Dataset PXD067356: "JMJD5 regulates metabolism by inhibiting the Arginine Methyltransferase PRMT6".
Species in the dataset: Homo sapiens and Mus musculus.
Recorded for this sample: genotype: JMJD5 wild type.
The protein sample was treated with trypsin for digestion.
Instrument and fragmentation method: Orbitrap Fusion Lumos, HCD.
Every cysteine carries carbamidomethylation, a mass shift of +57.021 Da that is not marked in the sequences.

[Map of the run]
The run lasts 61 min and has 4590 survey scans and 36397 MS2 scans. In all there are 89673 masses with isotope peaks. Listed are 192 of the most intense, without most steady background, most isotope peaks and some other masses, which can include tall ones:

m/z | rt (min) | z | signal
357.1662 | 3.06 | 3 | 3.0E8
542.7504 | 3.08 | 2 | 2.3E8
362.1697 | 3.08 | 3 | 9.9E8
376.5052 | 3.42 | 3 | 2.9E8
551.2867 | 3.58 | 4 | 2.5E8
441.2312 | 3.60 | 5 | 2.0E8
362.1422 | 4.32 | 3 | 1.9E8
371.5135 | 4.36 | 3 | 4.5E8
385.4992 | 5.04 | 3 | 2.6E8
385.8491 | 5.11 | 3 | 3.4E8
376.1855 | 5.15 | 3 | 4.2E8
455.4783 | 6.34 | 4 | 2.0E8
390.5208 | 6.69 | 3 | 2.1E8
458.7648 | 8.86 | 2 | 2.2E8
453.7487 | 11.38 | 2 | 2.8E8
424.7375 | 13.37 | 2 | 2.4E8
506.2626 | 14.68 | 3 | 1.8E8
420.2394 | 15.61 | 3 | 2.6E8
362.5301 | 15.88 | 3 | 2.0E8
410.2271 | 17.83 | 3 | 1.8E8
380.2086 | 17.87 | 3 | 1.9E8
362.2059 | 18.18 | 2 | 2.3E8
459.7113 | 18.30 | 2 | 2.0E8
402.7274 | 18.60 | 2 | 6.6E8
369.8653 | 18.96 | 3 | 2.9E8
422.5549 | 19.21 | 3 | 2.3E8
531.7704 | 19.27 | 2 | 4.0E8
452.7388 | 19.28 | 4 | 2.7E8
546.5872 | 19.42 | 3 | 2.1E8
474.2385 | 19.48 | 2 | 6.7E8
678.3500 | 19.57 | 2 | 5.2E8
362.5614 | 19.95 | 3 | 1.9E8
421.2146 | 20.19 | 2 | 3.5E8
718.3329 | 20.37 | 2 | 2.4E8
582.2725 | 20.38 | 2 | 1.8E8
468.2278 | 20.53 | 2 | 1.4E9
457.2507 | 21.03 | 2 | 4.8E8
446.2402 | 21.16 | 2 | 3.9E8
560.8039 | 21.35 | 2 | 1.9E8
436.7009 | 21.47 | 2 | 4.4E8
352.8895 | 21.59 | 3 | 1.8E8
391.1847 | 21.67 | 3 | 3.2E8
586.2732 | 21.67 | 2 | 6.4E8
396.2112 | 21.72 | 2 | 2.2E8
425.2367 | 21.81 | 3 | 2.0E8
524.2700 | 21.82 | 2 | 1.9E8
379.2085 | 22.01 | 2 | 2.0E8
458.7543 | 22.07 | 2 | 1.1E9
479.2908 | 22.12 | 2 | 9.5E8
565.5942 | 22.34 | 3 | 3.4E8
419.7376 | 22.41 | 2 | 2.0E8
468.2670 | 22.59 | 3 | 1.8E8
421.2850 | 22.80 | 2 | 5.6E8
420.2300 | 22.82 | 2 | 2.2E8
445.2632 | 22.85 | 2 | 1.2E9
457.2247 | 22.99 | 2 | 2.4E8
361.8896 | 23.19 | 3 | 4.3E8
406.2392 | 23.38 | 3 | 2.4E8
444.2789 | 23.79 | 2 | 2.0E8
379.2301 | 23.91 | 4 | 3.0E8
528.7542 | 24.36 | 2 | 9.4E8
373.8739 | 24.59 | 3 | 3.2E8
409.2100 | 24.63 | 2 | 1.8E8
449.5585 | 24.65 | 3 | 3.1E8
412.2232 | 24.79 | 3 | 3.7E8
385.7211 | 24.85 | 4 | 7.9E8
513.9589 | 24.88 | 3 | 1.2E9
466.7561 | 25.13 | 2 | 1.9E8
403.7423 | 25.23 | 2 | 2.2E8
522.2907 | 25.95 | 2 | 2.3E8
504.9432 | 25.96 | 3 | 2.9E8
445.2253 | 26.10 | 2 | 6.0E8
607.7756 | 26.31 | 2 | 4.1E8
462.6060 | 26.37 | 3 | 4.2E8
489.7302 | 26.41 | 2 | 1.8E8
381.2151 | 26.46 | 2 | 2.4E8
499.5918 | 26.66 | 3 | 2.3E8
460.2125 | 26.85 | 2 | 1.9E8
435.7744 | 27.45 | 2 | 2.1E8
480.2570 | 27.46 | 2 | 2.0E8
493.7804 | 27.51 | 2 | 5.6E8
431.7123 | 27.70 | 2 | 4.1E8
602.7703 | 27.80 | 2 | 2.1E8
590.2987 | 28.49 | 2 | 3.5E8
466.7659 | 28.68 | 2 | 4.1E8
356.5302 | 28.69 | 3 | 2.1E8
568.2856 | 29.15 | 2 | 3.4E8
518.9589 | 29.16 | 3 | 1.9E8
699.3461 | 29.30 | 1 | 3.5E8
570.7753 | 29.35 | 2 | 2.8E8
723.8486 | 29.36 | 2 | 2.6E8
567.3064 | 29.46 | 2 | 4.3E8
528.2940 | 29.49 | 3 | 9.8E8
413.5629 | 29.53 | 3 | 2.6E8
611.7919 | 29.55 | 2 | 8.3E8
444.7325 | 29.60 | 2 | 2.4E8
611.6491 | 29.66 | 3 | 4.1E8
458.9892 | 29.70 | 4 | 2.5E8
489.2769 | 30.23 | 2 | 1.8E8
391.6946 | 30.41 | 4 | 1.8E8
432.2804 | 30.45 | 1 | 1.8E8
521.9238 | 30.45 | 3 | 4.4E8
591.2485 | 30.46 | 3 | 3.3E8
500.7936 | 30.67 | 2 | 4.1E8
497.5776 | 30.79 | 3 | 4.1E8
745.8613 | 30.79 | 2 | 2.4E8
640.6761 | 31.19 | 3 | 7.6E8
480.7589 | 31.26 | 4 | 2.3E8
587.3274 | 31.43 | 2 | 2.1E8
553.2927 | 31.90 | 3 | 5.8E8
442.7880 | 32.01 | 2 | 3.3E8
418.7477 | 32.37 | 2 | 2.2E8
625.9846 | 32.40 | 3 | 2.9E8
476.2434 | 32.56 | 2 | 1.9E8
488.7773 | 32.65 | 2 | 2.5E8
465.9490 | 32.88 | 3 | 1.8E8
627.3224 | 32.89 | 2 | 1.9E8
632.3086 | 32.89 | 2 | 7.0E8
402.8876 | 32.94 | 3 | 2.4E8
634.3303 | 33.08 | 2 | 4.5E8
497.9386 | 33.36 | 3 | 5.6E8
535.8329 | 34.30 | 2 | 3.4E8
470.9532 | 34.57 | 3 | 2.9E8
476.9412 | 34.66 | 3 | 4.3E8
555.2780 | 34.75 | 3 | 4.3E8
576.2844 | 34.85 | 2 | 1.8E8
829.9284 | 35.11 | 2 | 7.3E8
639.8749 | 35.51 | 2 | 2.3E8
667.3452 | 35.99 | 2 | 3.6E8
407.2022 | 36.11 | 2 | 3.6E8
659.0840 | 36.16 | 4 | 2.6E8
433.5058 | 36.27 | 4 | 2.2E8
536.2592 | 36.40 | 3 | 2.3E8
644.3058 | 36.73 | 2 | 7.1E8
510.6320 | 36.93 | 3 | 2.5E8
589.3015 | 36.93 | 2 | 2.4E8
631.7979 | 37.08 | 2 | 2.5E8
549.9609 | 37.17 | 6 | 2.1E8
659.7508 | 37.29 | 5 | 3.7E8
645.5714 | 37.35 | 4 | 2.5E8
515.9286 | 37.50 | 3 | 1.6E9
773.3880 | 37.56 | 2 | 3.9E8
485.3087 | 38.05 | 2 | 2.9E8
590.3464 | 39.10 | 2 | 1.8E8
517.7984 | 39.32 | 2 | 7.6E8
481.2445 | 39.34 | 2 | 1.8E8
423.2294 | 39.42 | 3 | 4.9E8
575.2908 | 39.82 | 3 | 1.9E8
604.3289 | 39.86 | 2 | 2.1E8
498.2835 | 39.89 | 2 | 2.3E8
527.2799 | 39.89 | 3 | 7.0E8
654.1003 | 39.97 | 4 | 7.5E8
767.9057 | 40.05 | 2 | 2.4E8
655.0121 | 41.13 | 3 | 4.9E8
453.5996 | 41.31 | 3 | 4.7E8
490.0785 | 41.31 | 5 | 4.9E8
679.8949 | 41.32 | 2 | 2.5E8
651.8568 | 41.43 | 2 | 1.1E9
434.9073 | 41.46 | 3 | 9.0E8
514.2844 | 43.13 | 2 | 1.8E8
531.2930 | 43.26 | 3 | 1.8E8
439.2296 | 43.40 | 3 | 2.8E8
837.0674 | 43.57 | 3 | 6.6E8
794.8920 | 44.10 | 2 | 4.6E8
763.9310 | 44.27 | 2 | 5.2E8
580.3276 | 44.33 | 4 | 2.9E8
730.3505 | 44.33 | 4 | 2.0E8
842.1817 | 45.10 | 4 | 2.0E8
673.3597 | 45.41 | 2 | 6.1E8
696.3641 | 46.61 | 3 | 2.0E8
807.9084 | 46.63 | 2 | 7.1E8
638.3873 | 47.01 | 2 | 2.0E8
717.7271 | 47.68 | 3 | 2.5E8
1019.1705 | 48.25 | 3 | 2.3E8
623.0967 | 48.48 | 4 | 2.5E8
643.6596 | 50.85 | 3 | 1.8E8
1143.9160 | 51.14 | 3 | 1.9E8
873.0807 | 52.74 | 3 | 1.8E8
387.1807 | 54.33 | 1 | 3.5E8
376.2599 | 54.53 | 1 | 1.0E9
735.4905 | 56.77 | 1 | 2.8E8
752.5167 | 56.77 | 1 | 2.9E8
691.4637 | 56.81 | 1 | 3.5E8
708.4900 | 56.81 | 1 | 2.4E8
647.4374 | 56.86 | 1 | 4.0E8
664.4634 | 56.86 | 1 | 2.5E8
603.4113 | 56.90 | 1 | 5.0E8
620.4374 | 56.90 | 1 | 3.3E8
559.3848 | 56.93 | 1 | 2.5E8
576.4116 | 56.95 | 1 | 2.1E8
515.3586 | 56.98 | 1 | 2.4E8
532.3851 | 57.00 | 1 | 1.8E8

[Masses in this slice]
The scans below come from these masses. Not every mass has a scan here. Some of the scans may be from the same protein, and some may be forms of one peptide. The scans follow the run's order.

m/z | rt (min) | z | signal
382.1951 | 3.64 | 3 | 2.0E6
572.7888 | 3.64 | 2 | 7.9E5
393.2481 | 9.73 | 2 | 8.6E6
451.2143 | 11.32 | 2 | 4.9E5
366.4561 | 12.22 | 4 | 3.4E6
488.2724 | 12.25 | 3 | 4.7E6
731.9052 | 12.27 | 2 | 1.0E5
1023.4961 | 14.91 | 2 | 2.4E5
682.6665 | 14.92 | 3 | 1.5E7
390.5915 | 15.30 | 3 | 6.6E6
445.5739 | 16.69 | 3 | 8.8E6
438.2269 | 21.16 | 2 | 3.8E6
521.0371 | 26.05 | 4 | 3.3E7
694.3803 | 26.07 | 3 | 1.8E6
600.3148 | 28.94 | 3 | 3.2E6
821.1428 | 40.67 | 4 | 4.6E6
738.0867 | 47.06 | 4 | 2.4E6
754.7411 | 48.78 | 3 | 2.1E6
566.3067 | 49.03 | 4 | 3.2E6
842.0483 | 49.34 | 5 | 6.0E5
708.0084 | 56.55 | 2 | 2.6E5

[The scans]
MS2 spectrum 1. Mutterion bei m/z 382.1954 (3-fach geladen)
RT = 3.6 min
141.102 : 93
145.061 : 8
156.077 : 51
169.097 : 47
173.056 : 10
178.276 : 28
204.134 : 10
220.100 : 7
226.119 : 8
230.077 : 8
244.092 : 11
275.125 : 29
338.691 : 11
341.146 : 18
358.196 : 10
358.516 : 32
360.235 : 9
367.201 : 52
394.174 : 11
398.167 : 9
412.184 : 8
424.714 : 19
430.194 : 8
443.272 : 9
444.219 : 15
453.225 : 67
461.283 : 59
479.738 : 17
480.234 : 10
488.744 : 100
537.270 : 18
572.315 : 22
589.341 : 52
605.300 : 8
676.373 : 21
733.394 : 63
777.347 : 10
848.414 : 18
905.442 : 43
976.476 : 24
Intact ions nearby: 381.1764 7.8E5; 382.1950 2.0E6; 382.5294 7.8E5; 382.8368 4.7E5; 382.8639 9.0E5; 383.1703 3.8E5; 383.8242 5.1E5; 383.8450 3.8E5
Ion assignments: y2 +GK 204.13 | y3 +R 360.24 | y4 +T 461.28 | y5 +Q 589.34 | y6 +S 676.37 | y6 2+ 338.69 | y7 +G 733.39 | y7 2+ 367.20 | y8 +D 848.41 | y8 2+ 424.71 | y9 +G 905.44 | y9 2+ 453.23 | y10 +A 976.48 | y10 2+ 488.74 | y11 2+ +P 537.27 | y11 3+ 358.52 | b2 +AP 169.10 | b5 +AGD 412.18 | y4-H2O 443.27 | y5-NH3 572.32 | y7-H2O 2+ 358.20 | y9-H2O 2+ 444.22 | y10-H2O 2+ 479.74 | y10-NH3 2+ 480.23 | b5-H2O 394.17 | a2 141.10 | int. GS 145.06 | int. GD 173.06 | int. PAG 226.12 | int. GDG 230.08 | int. AGD 244.09 | int. PAGD 341.15 | int. PAGDG 398.17
Candidate: APAGDGSQTRGK (0.99)

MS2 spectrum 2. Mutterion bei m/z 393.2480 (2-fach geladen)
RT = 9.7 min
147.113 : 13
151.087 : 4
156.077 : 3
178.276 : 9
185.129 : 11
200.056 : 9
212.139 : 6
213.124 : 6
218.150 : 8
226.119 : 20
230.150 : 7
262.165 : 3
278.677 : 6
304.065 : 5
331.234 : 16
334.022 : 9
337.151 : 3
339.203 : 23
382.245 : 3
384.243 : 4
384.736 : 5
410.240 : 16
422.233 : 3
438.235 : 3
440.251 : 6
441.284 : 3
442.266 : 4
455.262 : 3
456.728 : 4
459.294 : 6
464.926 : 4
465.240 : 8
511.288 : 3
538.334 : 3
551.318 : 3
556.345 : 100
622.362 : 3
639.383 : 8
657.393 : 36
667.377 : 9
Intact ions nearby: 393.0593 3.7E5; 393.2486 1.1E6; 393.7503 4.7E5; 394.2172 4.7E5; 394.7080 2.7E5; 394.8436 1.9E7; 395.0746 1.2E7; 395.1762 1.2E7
Ion assignments: y1 +K 147.11 | y2 +A 218.15 | y3 +L 331.23 | y4 +Q 459.29 | y5 +P 556.35 | y5 2+ 278.68 | y6 +T 657.39 | b2 +KT 230.15 | b4 +PQ 455.26 | b6 +LA 639.38 | y4-H2O 441.28 | y4-NH3 442.27 | b2-H2O 212.14 | b2-NH3 213.12 | b4-NH3 438.24 | b5-NH3 551.32 | b6-NH3 622.36 | prec-H2O 2+ 384.24 | prec-NH3 2+ 384.74 | int. LA 185.13 | int. PQ 226.12 | int. PQL 339.20 | int. PQLA 410.24 | int. TPQL 440.25
Candidate: KTPQLAK (0.99)

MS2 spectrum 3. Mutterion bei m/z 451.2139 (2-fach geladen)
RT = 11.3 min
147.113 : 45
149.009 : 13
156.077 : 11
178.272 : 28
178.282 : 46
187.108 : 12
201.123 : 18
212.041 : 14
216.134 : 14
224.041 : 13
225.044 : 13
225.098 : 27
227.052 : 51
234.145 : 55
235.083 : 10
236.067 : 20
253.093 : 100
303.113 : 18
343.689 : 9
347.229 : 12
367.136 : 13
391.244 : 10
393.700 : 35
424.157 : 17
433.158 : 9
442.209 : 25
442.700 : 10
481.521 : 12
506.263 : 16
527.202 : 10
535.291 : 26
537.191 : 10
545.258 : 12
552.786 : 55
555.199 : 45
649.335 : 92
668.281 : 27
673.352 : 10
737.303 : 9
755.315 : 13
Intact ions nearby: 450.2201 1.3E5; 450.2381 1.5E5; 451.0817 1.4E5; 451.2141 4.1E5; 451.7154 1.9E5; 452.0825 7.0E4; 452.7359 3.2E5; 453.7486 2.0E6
Ion assignments: y1 +K 147.11 | y2 +S 234.15 | y3 +L 347.23 | y5 +GM 535.29 | y6 +N 649.34 | y7 2+ +H 393.70 | b2 +DH 253.09 | b3 +N 367.14 | b4 +G 424.16 | b5 +M 555.20 | b6 +L 668.28 | b7 +S 755.32 | y2-H2O 216.13 | b2-H2O 235.08 | b5-H2O 537.19 | b7-H2O 737.30 | a2 225.10 | a5 527.20 | prec-H2O 2+ 442.21 | prec-NH3 2+ 442.70 | int. LS 201.12 | int. NGM 303.11
Candidate: DHNGMLSK (0.99)

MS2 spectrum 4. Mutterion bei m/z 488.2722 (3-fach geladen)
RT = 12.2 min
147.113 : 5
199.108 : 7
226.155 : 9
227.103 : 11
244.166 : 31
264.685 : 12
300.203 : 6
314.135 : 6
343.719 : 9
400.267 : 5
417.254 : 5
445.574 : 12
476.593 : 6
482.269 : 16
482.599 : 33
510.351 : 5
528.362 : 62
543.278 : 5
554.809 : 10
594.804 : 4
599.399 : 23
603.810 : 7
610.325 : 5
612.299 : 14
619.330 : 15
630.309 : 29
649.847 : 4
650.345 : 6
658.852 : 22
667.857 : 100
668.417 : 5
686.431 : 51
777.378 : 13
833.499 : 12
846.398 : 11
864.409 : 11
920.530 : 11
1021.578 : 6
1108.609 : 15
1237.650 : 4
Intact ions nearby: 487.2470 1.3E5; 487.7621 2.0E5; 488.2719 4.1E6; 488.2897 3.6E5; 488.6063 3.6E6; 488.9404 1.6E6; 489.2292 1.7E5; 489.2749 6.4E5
Ion assignments: y1 +K 147.11 | y4 +PRK 528.36 | y4 2+ 264.69 | y5 +A 599.40 | y5 2+ 300.20 | y6 +S 686.43 | y6 2+ 343.72 | y7 +F 833.50 | y7 2+ 417.25 | y8 +S 920.53 | y9 +T 1021.58 | y10 +S 1108.61 | y10 2+ 554.81 | y11 +E 1237.65 | y11 2+ 619.33 | y12 2+ +P 667.86 | y12 3+ 445.57 | b2 +KP 226.16 | b5 +EST 543.28 | b6 +S 630.31 | b7 +F 777.38 | b8 +S 864.41 | b11 2+ +APR 594.80 | b12 2+ +K 658.85 | y4-H2O 510.35 | y6-H2O 668.42 | y11-H2O 2+ 610.33 | b6-H2O 612.30 | b8-H2O 846.40 | b12-H2O 2+ 649.85 | prec-H2O 3+ 482.27 | prec-NH3 3+ 482.60 | int. PE-CO 199.11 | int. PE 227.10 | int. PES 314.14 | b12-H2O 2+ isotope 650.35
Candidate: KPESTSFSAPRKK (0.99)

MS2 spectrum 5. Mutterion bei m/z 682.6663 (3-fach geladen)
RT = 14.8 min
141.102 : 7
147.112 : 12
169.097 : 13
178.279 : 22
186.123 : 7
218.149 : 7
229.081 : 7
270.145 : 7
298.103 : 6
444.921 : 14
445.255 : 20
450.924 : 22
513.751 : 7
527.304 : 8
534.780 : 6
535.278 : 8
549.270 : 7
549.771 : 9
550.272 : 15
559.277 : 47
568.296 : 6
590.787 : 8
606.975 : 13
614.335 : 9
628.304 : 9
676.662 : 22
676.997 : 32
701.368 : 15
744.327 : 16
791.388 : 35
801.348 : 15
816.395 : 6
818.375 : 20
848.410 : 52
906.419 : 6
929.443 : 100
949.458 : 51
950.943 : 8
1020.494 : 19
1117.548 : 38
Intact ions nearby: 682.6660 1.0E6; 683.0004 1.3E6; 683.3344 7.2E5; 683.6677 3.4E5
Ion assignments: y1 +K 147.11 | y2 +A 218.15 | y8 791.39 | y9 +G 848.41 | y10 +T 949.46 | y11 +A 1020.49 | y12 +P 1117.55 | y12 2+ 559.28 | b2 +[Acetyl]-AD 229.08 | b8 744.33 | b9 +G 801.35 | b10 +K 929.44 | b11 2+ +P 513.75 | b12 2+ +A 549.27 | b14 2+ +TG 628.30 | y12-H2O 2+ 550.27 | b3-H2O 298.10 | b13-H2O 2+ 590.79 | b20-NH3 2+ 906.42 | prec-H2O 3+ 676.66 | prec-NH3 3+ 677.00 | int. PA-CO 141.10 | int. PA 169.10 | int. GK 186.12 | int. PAT 270.15 | b12 2+ isotope 549.77
Candidate: [Acetyl]-ADSSGRGAGKPATGPTNSSSAK (0.90)

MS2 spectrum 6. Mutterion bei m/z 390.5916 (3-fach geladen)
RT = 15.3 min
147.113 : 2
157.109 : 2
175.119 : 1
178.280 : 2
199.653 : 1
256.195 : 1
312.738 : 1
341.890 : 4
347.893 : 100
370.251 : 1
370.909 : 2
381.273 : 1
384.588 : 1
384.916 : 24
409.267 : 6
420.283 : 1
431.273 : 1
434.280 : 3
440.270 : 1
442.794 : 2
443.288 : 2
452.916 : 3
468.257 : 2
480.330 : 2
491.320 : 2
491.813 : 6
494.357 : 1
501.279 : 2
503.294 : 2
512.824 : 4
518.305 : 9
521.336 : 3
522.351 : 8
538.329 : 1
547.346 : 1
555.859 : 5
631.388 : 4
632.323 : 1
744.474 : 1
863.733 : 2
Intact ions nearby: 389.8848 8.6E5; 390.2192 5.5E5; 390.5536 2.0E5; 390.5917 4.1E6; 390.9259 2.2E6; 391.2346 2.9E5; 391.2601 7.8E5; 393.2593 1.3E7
Ion assignments: y1 +K 147.11 | y3 +QR 431.27 | y4 +S 518.31 | y5 +L 631.39 | y6 +L 744.47 | b2 2+ +RR 157.11 | b6 2+ 370.25 | b7 2+ +Q 434.28 | y4-NH3 501.28 | b3-NH3 409.27 | b4-NH3 522.35 | prec-H2O 3+ 384.59 | prec-NH3 3+ 384.92
Candidate: RRLLLSQRK (0.99)

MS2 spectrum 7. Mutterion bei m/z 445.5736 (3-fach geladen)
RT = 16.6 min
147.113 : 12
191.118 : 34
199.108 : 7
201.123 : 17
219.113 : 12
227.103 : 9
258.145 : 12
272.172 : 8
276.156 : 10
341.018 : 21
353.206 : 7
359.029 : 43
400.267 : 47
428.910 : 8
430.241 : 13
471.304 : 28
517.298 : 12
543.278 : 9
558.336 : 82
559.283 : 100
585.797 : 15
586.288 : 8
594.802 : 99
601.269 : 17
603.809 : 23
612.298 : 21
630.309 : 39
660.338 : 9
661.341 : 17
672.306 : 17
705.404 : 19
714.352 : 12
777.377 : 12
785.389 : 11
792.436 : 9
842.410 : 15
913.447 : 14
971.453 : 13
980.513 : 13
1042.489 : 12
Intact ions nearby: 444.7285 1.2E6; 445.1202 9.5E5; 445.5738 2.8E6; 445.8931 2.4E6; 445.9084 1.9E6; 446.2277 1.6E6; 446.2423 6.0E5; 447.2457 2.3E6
Against scan 4, this peptide measures about 128.10 Da lighter. Recurring here: scan 4's b5, b6, b7, b11 2+ and y1. Shifted by that mass, divided by the ion's charge: that scan's y4 to 400.27 (y3 here), y5 to 471.30 (y4 here), y6 to 558.34 (y5 here), y7 to 705.40 (y6 here), y7 2+ to 353.21 (y6 2+ here).
Ion assignments: y1 +K 147.11 | y3 +PR 400.27 | y4 +A 471.30 | y5 +S 558.34 | y6 +F 705.40 | y6 2+ 353.21 | y7 +S 792.44 | y9 +ST 980.51 | y11 2+ +PE 603.81 | b5 543.28 | b6 +S 630.31 | b7 +F 777.38 | b11 2+ 594.80 | b6-H2O 612.30 | b11-H2O 2+ 585.80 | b11-NH3 2+ 586.29 | int. PE-CO 199.11 | int. PE 227.10
Candidate: KPESTSFSAPRK (0.99)

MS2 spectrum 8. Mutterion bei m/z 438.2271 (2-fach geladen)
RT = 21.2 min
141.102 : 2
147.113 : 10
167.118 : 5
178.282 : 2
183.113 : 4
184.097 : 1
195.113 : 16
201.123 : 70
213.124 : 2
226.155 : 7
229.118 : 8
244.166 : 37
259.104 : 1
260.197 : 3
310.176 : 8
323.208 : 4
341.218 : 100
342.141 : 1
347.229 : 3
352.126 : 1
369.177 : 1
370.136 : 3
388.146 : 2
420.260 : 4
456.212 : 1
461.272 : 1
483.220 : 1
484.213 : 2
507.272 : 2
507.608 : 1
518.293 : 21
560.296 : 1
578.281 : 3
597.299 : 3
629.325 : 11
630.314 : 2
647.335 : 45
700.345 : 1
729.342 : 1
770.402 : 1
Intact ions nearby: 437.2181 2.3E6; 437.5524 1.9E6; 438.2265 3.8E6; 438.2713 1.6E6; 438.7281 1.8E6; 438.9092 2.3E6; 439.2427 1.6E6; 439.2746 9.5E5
Ion assignments: y1 +K 147.11 | y2 +L 260.20 | y3 +S 347.23 | y4 +N 461.27 | y5 +G 518.29 | y6 +E 647.34 | b2 +DL 229.12 | b7 729.34 | y6-H2O 629.33 | y6-NH3 630.31 | a2 201.12 | int. GNS 259.10 | int. EGNS 388.15
Candidate: DLEGNSLK (0.99)

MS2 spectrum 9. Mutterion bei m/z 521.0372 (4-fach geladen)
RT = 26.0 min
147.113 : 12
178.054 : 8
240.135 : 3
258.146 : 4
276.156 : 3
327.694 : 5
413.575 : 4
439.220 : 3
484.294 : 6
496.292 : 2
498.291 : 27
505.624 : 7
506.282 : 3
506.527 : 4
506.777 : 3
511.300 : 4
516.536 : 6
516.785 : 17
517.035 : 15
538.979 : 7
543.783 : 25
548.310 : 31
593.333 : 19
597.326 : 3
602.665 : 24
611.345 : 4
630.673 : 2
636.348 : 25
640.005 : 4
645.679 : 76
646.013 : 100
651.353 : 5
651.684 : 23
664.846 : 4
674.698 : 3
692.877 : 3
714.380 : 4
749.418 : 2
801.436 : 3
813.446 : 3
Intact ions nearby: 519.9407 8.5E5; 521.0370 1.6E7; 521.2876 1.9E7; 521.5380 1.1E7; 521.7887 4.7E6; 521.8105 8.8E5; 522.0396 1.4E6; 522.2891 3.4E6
Ion assignments: y1 +K 147.11 | y2 +E 276.16 | y3 +Y 439.22 | y8 2+ 543.78 | y10 2+ +IE 664.85 | y11 2+ +V 714.38 | b6 2+ 327.69 | b9 2+ +VIE 498.29 | b11 3+ +SR 413.58 | b13 3+ +YL 505.62 | b14 3+ +Q 548.31 | b15 3+ +Y 602.67 | b16 3+ +E 645.68 | y2-H2O 258.15 | b11-NH3 2+ 611.35 | b12-NH3 2+ 692.88 | b13-NH3 2+ 749.42 | b14-NH3 2+ 813.45 | prec-H2O 4+ 516.54 | prec-NH3 4+ 516.79 | prec-NH3 4+ isotope 517.04 | b16 3+ isotope 646.01
Candidate: RVQGGRVIESRYLQYEK (0.99)

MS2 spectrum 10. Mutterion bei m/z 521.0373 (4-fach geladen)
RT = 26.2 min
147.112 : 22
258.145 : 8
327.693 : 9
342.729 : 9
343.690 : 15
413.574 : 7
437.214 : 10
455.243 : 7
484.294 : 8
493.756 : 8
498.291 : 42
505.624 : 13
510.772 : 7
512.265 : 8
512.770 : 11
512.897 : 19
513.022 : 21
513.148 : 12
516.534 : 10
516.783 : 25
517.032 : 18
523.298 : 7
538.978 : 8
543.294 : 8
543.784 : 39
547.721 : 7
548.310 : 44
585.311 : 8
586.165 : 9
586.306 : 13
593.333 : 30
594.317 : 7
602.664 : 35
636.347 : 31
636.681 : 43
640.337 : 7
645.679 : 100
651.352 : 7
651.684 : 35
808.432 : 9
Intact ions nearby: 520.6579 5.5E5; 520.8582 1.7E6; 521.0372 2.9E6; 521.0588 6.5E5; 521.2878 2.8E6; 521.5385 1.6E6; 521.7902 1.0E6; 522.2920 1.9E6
The same precursor as scan 9 and at about the same time. The peaks in common include that scan's b9 2+, b11 3+, b13 3+, b14 3+, b15 3+, b16 3+, y1 and y8 2+.
Ion assignments: y1 +K 147.11 | y8 2+ 543.78 | b6 2+ 327.69 | b9 2+ +VIE 498.29 | b11 3+ +SR 413.57 | b13 3+ +YL 505.62 | b14 3+ +Q 548.31 | b15 3+ +Y 602.66 | b16 3+ +E 645.68 | y2-H2O 258.15 | prec-H2O 4+ 516.53 | prec-NH3 4+ 516.78 | prec-NH3 4+ isotope 517.03
Candidate: RVQGGRVIESRYLQYEK (0.90)

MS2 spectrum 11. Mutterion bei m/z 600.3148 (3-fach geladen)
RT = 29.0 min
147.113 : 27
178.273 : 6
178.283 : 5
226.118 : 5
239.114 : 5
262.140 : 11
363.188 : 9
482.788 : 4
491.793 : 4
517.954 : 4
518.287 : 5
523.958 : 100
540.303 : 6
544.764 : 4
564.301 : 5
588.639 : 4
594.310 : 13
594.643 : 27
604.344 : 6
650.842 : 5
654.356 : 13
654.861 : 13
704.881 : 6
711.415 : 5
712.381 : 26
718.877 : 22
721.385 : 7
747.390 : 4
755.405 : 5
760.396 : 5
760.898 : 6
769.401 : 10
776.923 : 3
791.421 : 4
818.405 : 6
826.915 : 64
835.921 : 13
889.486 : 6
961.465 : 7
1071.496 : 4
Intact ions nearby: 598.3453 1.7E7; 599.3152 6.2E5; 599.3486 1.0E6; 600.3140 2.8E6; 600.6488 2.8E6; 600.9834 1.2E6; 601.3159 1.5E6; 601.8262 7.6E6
Ion assignments: y1 +K 147.11 | y2 +D 262.14 | y3 +T 363.19 | y9 2+ 544.76 | y11 2+ +LV 650.84 | y13 3+ +IR 523.96 | b6 711.42 | b8 2+ +PR 482.79 | b9 2+ +D 540.30 | b11 2+ +VE 654.36 | b12 2+ +E 718.88 | b13 2+ +T 769.40 | b14 2+ +D 826.92 | y9-NH3 1071.50 | y13-NH3 2+ 776.92 | b13-H2O 2+ 760.40 | b14-NH3 2+ 818.41 | prec-NH3 3+ 594.64 | b11 2+ isotope 654.86 | b13-H2O 2+ isotope 760.90
Candidate: NDIRLVPRDVEETDK (0.99)

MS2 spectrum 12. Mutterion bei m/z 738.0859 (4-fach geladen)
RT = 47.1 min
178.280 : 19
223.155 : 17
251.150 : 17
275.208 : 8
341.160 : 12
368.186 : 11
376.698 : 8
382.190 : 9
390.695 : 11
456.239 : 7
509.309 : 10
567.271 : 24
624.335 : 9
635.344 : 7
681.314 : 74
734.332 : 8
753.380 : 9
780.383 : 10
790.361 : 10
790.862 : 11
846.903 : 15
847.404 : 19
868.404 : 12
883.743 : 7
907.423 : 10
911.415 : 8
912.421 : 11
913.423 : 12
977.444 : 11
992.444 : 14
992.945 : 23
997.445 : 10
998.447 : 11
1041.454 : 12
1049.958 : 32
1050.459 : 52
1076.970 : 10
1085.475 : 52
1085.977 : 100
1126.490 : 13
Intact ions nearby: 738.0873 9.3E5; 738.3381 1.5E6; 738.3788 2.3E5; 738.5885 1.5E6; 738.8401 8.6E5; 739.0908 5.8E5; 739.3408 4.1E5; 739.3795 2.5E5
Ion assignments: y2 +KK 275.21 | y4 +AY 509.31 | y5 +D 624.34 | y6 +E 753.38 | y7 +D 868.40 | y8 +E 997.45 | y9 +E 1126.49 | y15 2+ 992.44 | y16 2+ +D 1049.96 | y17 2+ +A 1085.48 | b2 +HI 251.15 | b3 +M 382.19 | b5 +GQ 567.27 | b6 +N 681.31 | b6 2+ 341.16 | b7 +V 780.38 | b7 2+ 390.70 | b13 2+ 790.36 | b14 2+ +L 846.90 | b15 2+ +M 912.42 | y6-H2O 2+ 368.19 | y17-NH3 2+ 1076.97 | a2 223.16 | b13 2+ isotope 790.86 | b14 2+ isotope 847.40 | y15 2+ isotope 992.95 | y8 isotope 998.45 | y16 2+ isotope 1050.46 | y17 2+ isotope 1085.98
Candidate: HIMGQNVADYMRYLMEEDEDAYKK (0.99)

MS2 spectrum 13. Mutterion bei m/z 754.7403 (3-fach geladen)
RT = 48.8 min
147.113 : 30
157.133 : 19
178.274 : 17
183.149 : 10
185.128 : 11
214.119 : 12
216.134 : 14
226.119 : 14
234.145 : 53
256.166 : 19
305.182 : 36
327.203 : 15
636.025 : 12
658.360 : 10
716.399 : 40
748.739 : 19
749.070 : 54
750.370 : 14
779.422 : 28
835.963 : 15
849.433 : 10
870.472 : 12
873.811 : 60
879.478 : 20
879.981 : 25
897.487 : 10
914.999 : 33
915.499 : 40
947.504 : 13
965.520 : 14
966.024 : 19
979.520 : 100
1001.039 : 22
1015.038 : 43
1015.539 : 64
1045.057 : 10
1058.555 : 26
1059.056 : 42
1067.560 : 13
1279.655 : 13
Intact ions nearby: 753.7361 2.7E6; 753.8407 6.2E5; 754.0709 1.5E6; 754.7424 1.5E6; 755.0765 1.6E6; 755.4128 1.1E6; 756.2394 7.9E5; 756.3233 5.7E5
Ion assignments: y1 +K 147.11 | y2 +S 234.15 | y3 +A 305.18 | y9 947.50 | y19 3+ 716.40 | b7 870.47 | b11 2+ 658.36 | b13 2+ +LE 779.42 | b14 2+ +L 835.96 | b15 2+ +S 879.48 | b16 2+ +A 915.00 | b17 2+ +E 979.52 | b18 2+ +A 1015.04 | b19 2+ +S 1058.56 | y2-H2O 216.13 | prec-H2O 3+ 748.74 | prec-NH3 3+ 749.07 | b15 2+ isotope 879.98 | b16 2+ isotope 915.50 | b18 2+ isotope 1015.54 | b19 2+ isotope 1059.06
Candidate: DLELRRSFAQVLELSAEASK (0.90)

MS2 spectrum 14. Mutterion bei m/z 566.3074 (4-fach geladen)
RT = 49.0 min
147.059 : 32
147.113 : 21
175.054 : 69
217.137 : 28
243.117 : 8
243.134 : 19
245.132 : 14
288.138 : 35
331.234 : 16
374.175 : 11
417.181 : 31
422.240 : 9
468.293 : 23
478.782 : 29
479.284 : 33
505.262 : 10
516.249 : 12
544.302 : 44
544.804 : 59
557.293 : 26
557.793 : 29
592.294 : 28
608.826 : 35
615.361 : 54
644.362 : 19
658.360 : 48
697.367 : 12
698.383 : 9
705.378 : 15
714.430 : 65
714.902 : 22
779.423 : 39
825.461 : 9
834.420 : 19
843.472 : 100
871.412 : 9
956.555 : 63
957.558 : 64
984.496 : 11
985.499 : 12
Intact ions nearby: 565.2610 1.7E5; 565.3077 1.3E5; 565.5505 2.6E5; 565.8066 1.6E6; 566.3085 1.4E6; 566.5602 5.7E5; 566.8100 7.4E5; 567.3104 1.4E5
Same neutral mass as scan 13, at another charge and at about the same time. Shared peaks include scan 13's b11 2+, b13 2+ and y1.
Ion assignments: y1 +K 147.11 | y5 505.26 | y6 +S 592.29 | y7 +L 705.38 | y8 +E 834.42 | b10 2+ 608.83 | b11 2+ +V 658.36 | b12 2+ +L 714.90 | b13 2+ +E 779.42 | y6-NH3 2+ 288.14
Candidate: DLELRRSFAQVLELSAEASK (0.90)

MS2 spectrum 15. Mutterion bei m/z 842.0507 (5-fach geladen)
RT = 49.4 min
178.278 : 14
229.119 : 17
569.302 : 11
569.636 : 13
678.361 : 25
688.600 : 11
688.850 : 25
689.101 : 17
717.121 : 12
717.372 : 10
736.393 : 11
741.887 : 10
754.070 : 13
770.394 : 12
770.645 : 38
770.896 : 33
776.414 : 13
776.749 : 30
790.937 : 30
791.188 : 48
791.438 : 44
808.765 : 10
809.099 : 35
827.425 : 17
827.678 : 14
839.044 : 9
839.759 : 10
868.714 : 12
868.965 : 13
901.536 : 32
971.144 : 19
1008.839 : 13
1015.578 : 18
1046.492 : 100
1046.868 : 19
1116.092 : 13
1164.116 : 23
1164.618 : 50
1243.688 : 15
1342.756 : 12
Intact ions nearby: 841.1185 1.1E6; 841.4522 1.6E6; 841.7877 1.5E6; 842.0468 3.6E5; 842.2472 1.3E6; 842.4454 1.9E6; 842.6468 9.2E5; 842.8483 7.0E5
Ion assignments: y9 901.54 | y10 +N 1015.58 | y12 +DI 1243.69 | y13 +V 1342.76 | b10 1046.49 | b24 3+ 839.76
Candidate: DAREAGFALDPRQASAFRVVSNSAPHLVDINPSSGLLVTK (0.60)

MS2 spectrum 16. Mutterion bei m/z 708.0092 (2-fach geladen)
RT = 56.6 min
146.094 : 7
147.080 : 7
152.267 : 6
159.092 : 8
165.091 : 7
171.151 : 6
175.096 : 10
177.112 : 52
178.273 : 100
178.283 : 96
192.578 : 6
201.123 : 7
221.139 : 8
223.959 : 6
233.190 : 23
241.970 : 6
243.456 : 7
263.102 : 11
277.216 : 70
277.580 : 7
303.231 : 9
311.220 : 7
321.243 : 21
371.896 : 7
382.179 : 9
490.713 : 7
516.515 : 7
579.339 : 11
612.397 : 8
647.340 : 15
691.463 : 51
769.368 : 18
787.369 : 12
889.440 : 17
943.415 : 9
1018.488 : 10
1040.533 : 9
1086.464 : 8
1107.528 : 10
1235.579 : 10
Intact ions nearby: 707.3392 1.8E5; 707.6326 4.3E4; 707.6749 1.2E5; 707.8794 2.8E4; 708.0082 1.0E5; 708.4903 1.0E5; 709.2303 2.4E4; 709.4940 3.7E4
Ion assignments: no ion series assigned
Candidate: unknown

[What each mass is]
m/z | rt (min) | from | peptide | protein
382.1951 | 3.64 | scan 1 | APAGDGSQTRGK | HAUS8
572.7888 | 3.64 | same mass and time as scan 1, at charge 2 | APAGDGSQTRGK | HAUS8
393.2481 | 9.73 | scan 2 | KTPQLAK | HAUS8
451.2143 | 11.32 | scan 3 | DHNGMLSK | PPP2R3C
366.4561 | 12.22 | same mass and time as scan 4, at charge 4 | KPESTSFSAPRKK | HAUS8
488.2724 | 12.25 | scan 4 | KPESTSFSAPRKK | HAUS8
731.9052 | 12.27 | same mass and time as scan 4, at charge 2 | KPESTSFSAPRKK | HAUS8
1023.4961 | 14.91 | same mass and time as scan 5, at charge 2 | [Acetyl]-ADSSGRGAGKPATGPTNSSSAK | HAUS8
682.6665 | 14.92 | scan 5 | [Acetyl]-ADSSGRGAGKPATGPTNSSSAK | HAUS8
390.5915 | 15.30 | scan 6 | RRLLLSQRK | HAUS8
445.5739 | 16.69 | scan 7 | KPESTSFSAPRK | HAUS8
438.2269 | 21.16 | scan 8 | DLEGNSLK | PCDH19
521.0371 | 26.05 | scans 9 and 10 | RVQGGRVIESRYLQYEK | HAUS8
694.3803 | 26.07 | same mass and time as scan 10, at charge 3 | RVQGGRVIESRYLQYEK | HAUS8
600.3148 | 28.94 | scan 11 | NDIRLVPRDVEETDK | PCDH19
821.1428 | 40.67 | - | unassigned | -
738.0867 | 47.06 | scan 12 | HIMGQNVADYMRYLMEEDEDAYKK | RPL5
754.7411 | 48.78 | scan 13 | DLELRRSFAQVLELSAEASK | HAUS8
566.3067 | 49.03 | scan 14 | DLELRRSFAQVLELSAEASK | HAUS8
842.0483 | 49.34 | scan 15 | DAREAGFALDPRQASAFRVVSNSAPHLVDINPSSGLLVTK (uncertain) | PCDH19, if the peptide is right
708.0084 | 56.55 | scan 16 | unassigned | -

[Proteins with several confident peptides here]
- Scans 1, 2, 4, 5, 6, 7, 9, 10, 13 and 14: 8 peptides of HAUS augmin-like complex subunit 8 (HAUS8, Q9BT25). These scans cover residues 2-23, 28-44, 50-61, 115-121, 126-138, 197-205 and 305-324 of its 410 residues.
- Scans 8 and 11: 2 peptides of Protocadherin-19 (PCDH19, Q8TAB3). These scans cover residues 784-798 and 898-905 of its 1148 residues. Scan 15 may belong here too.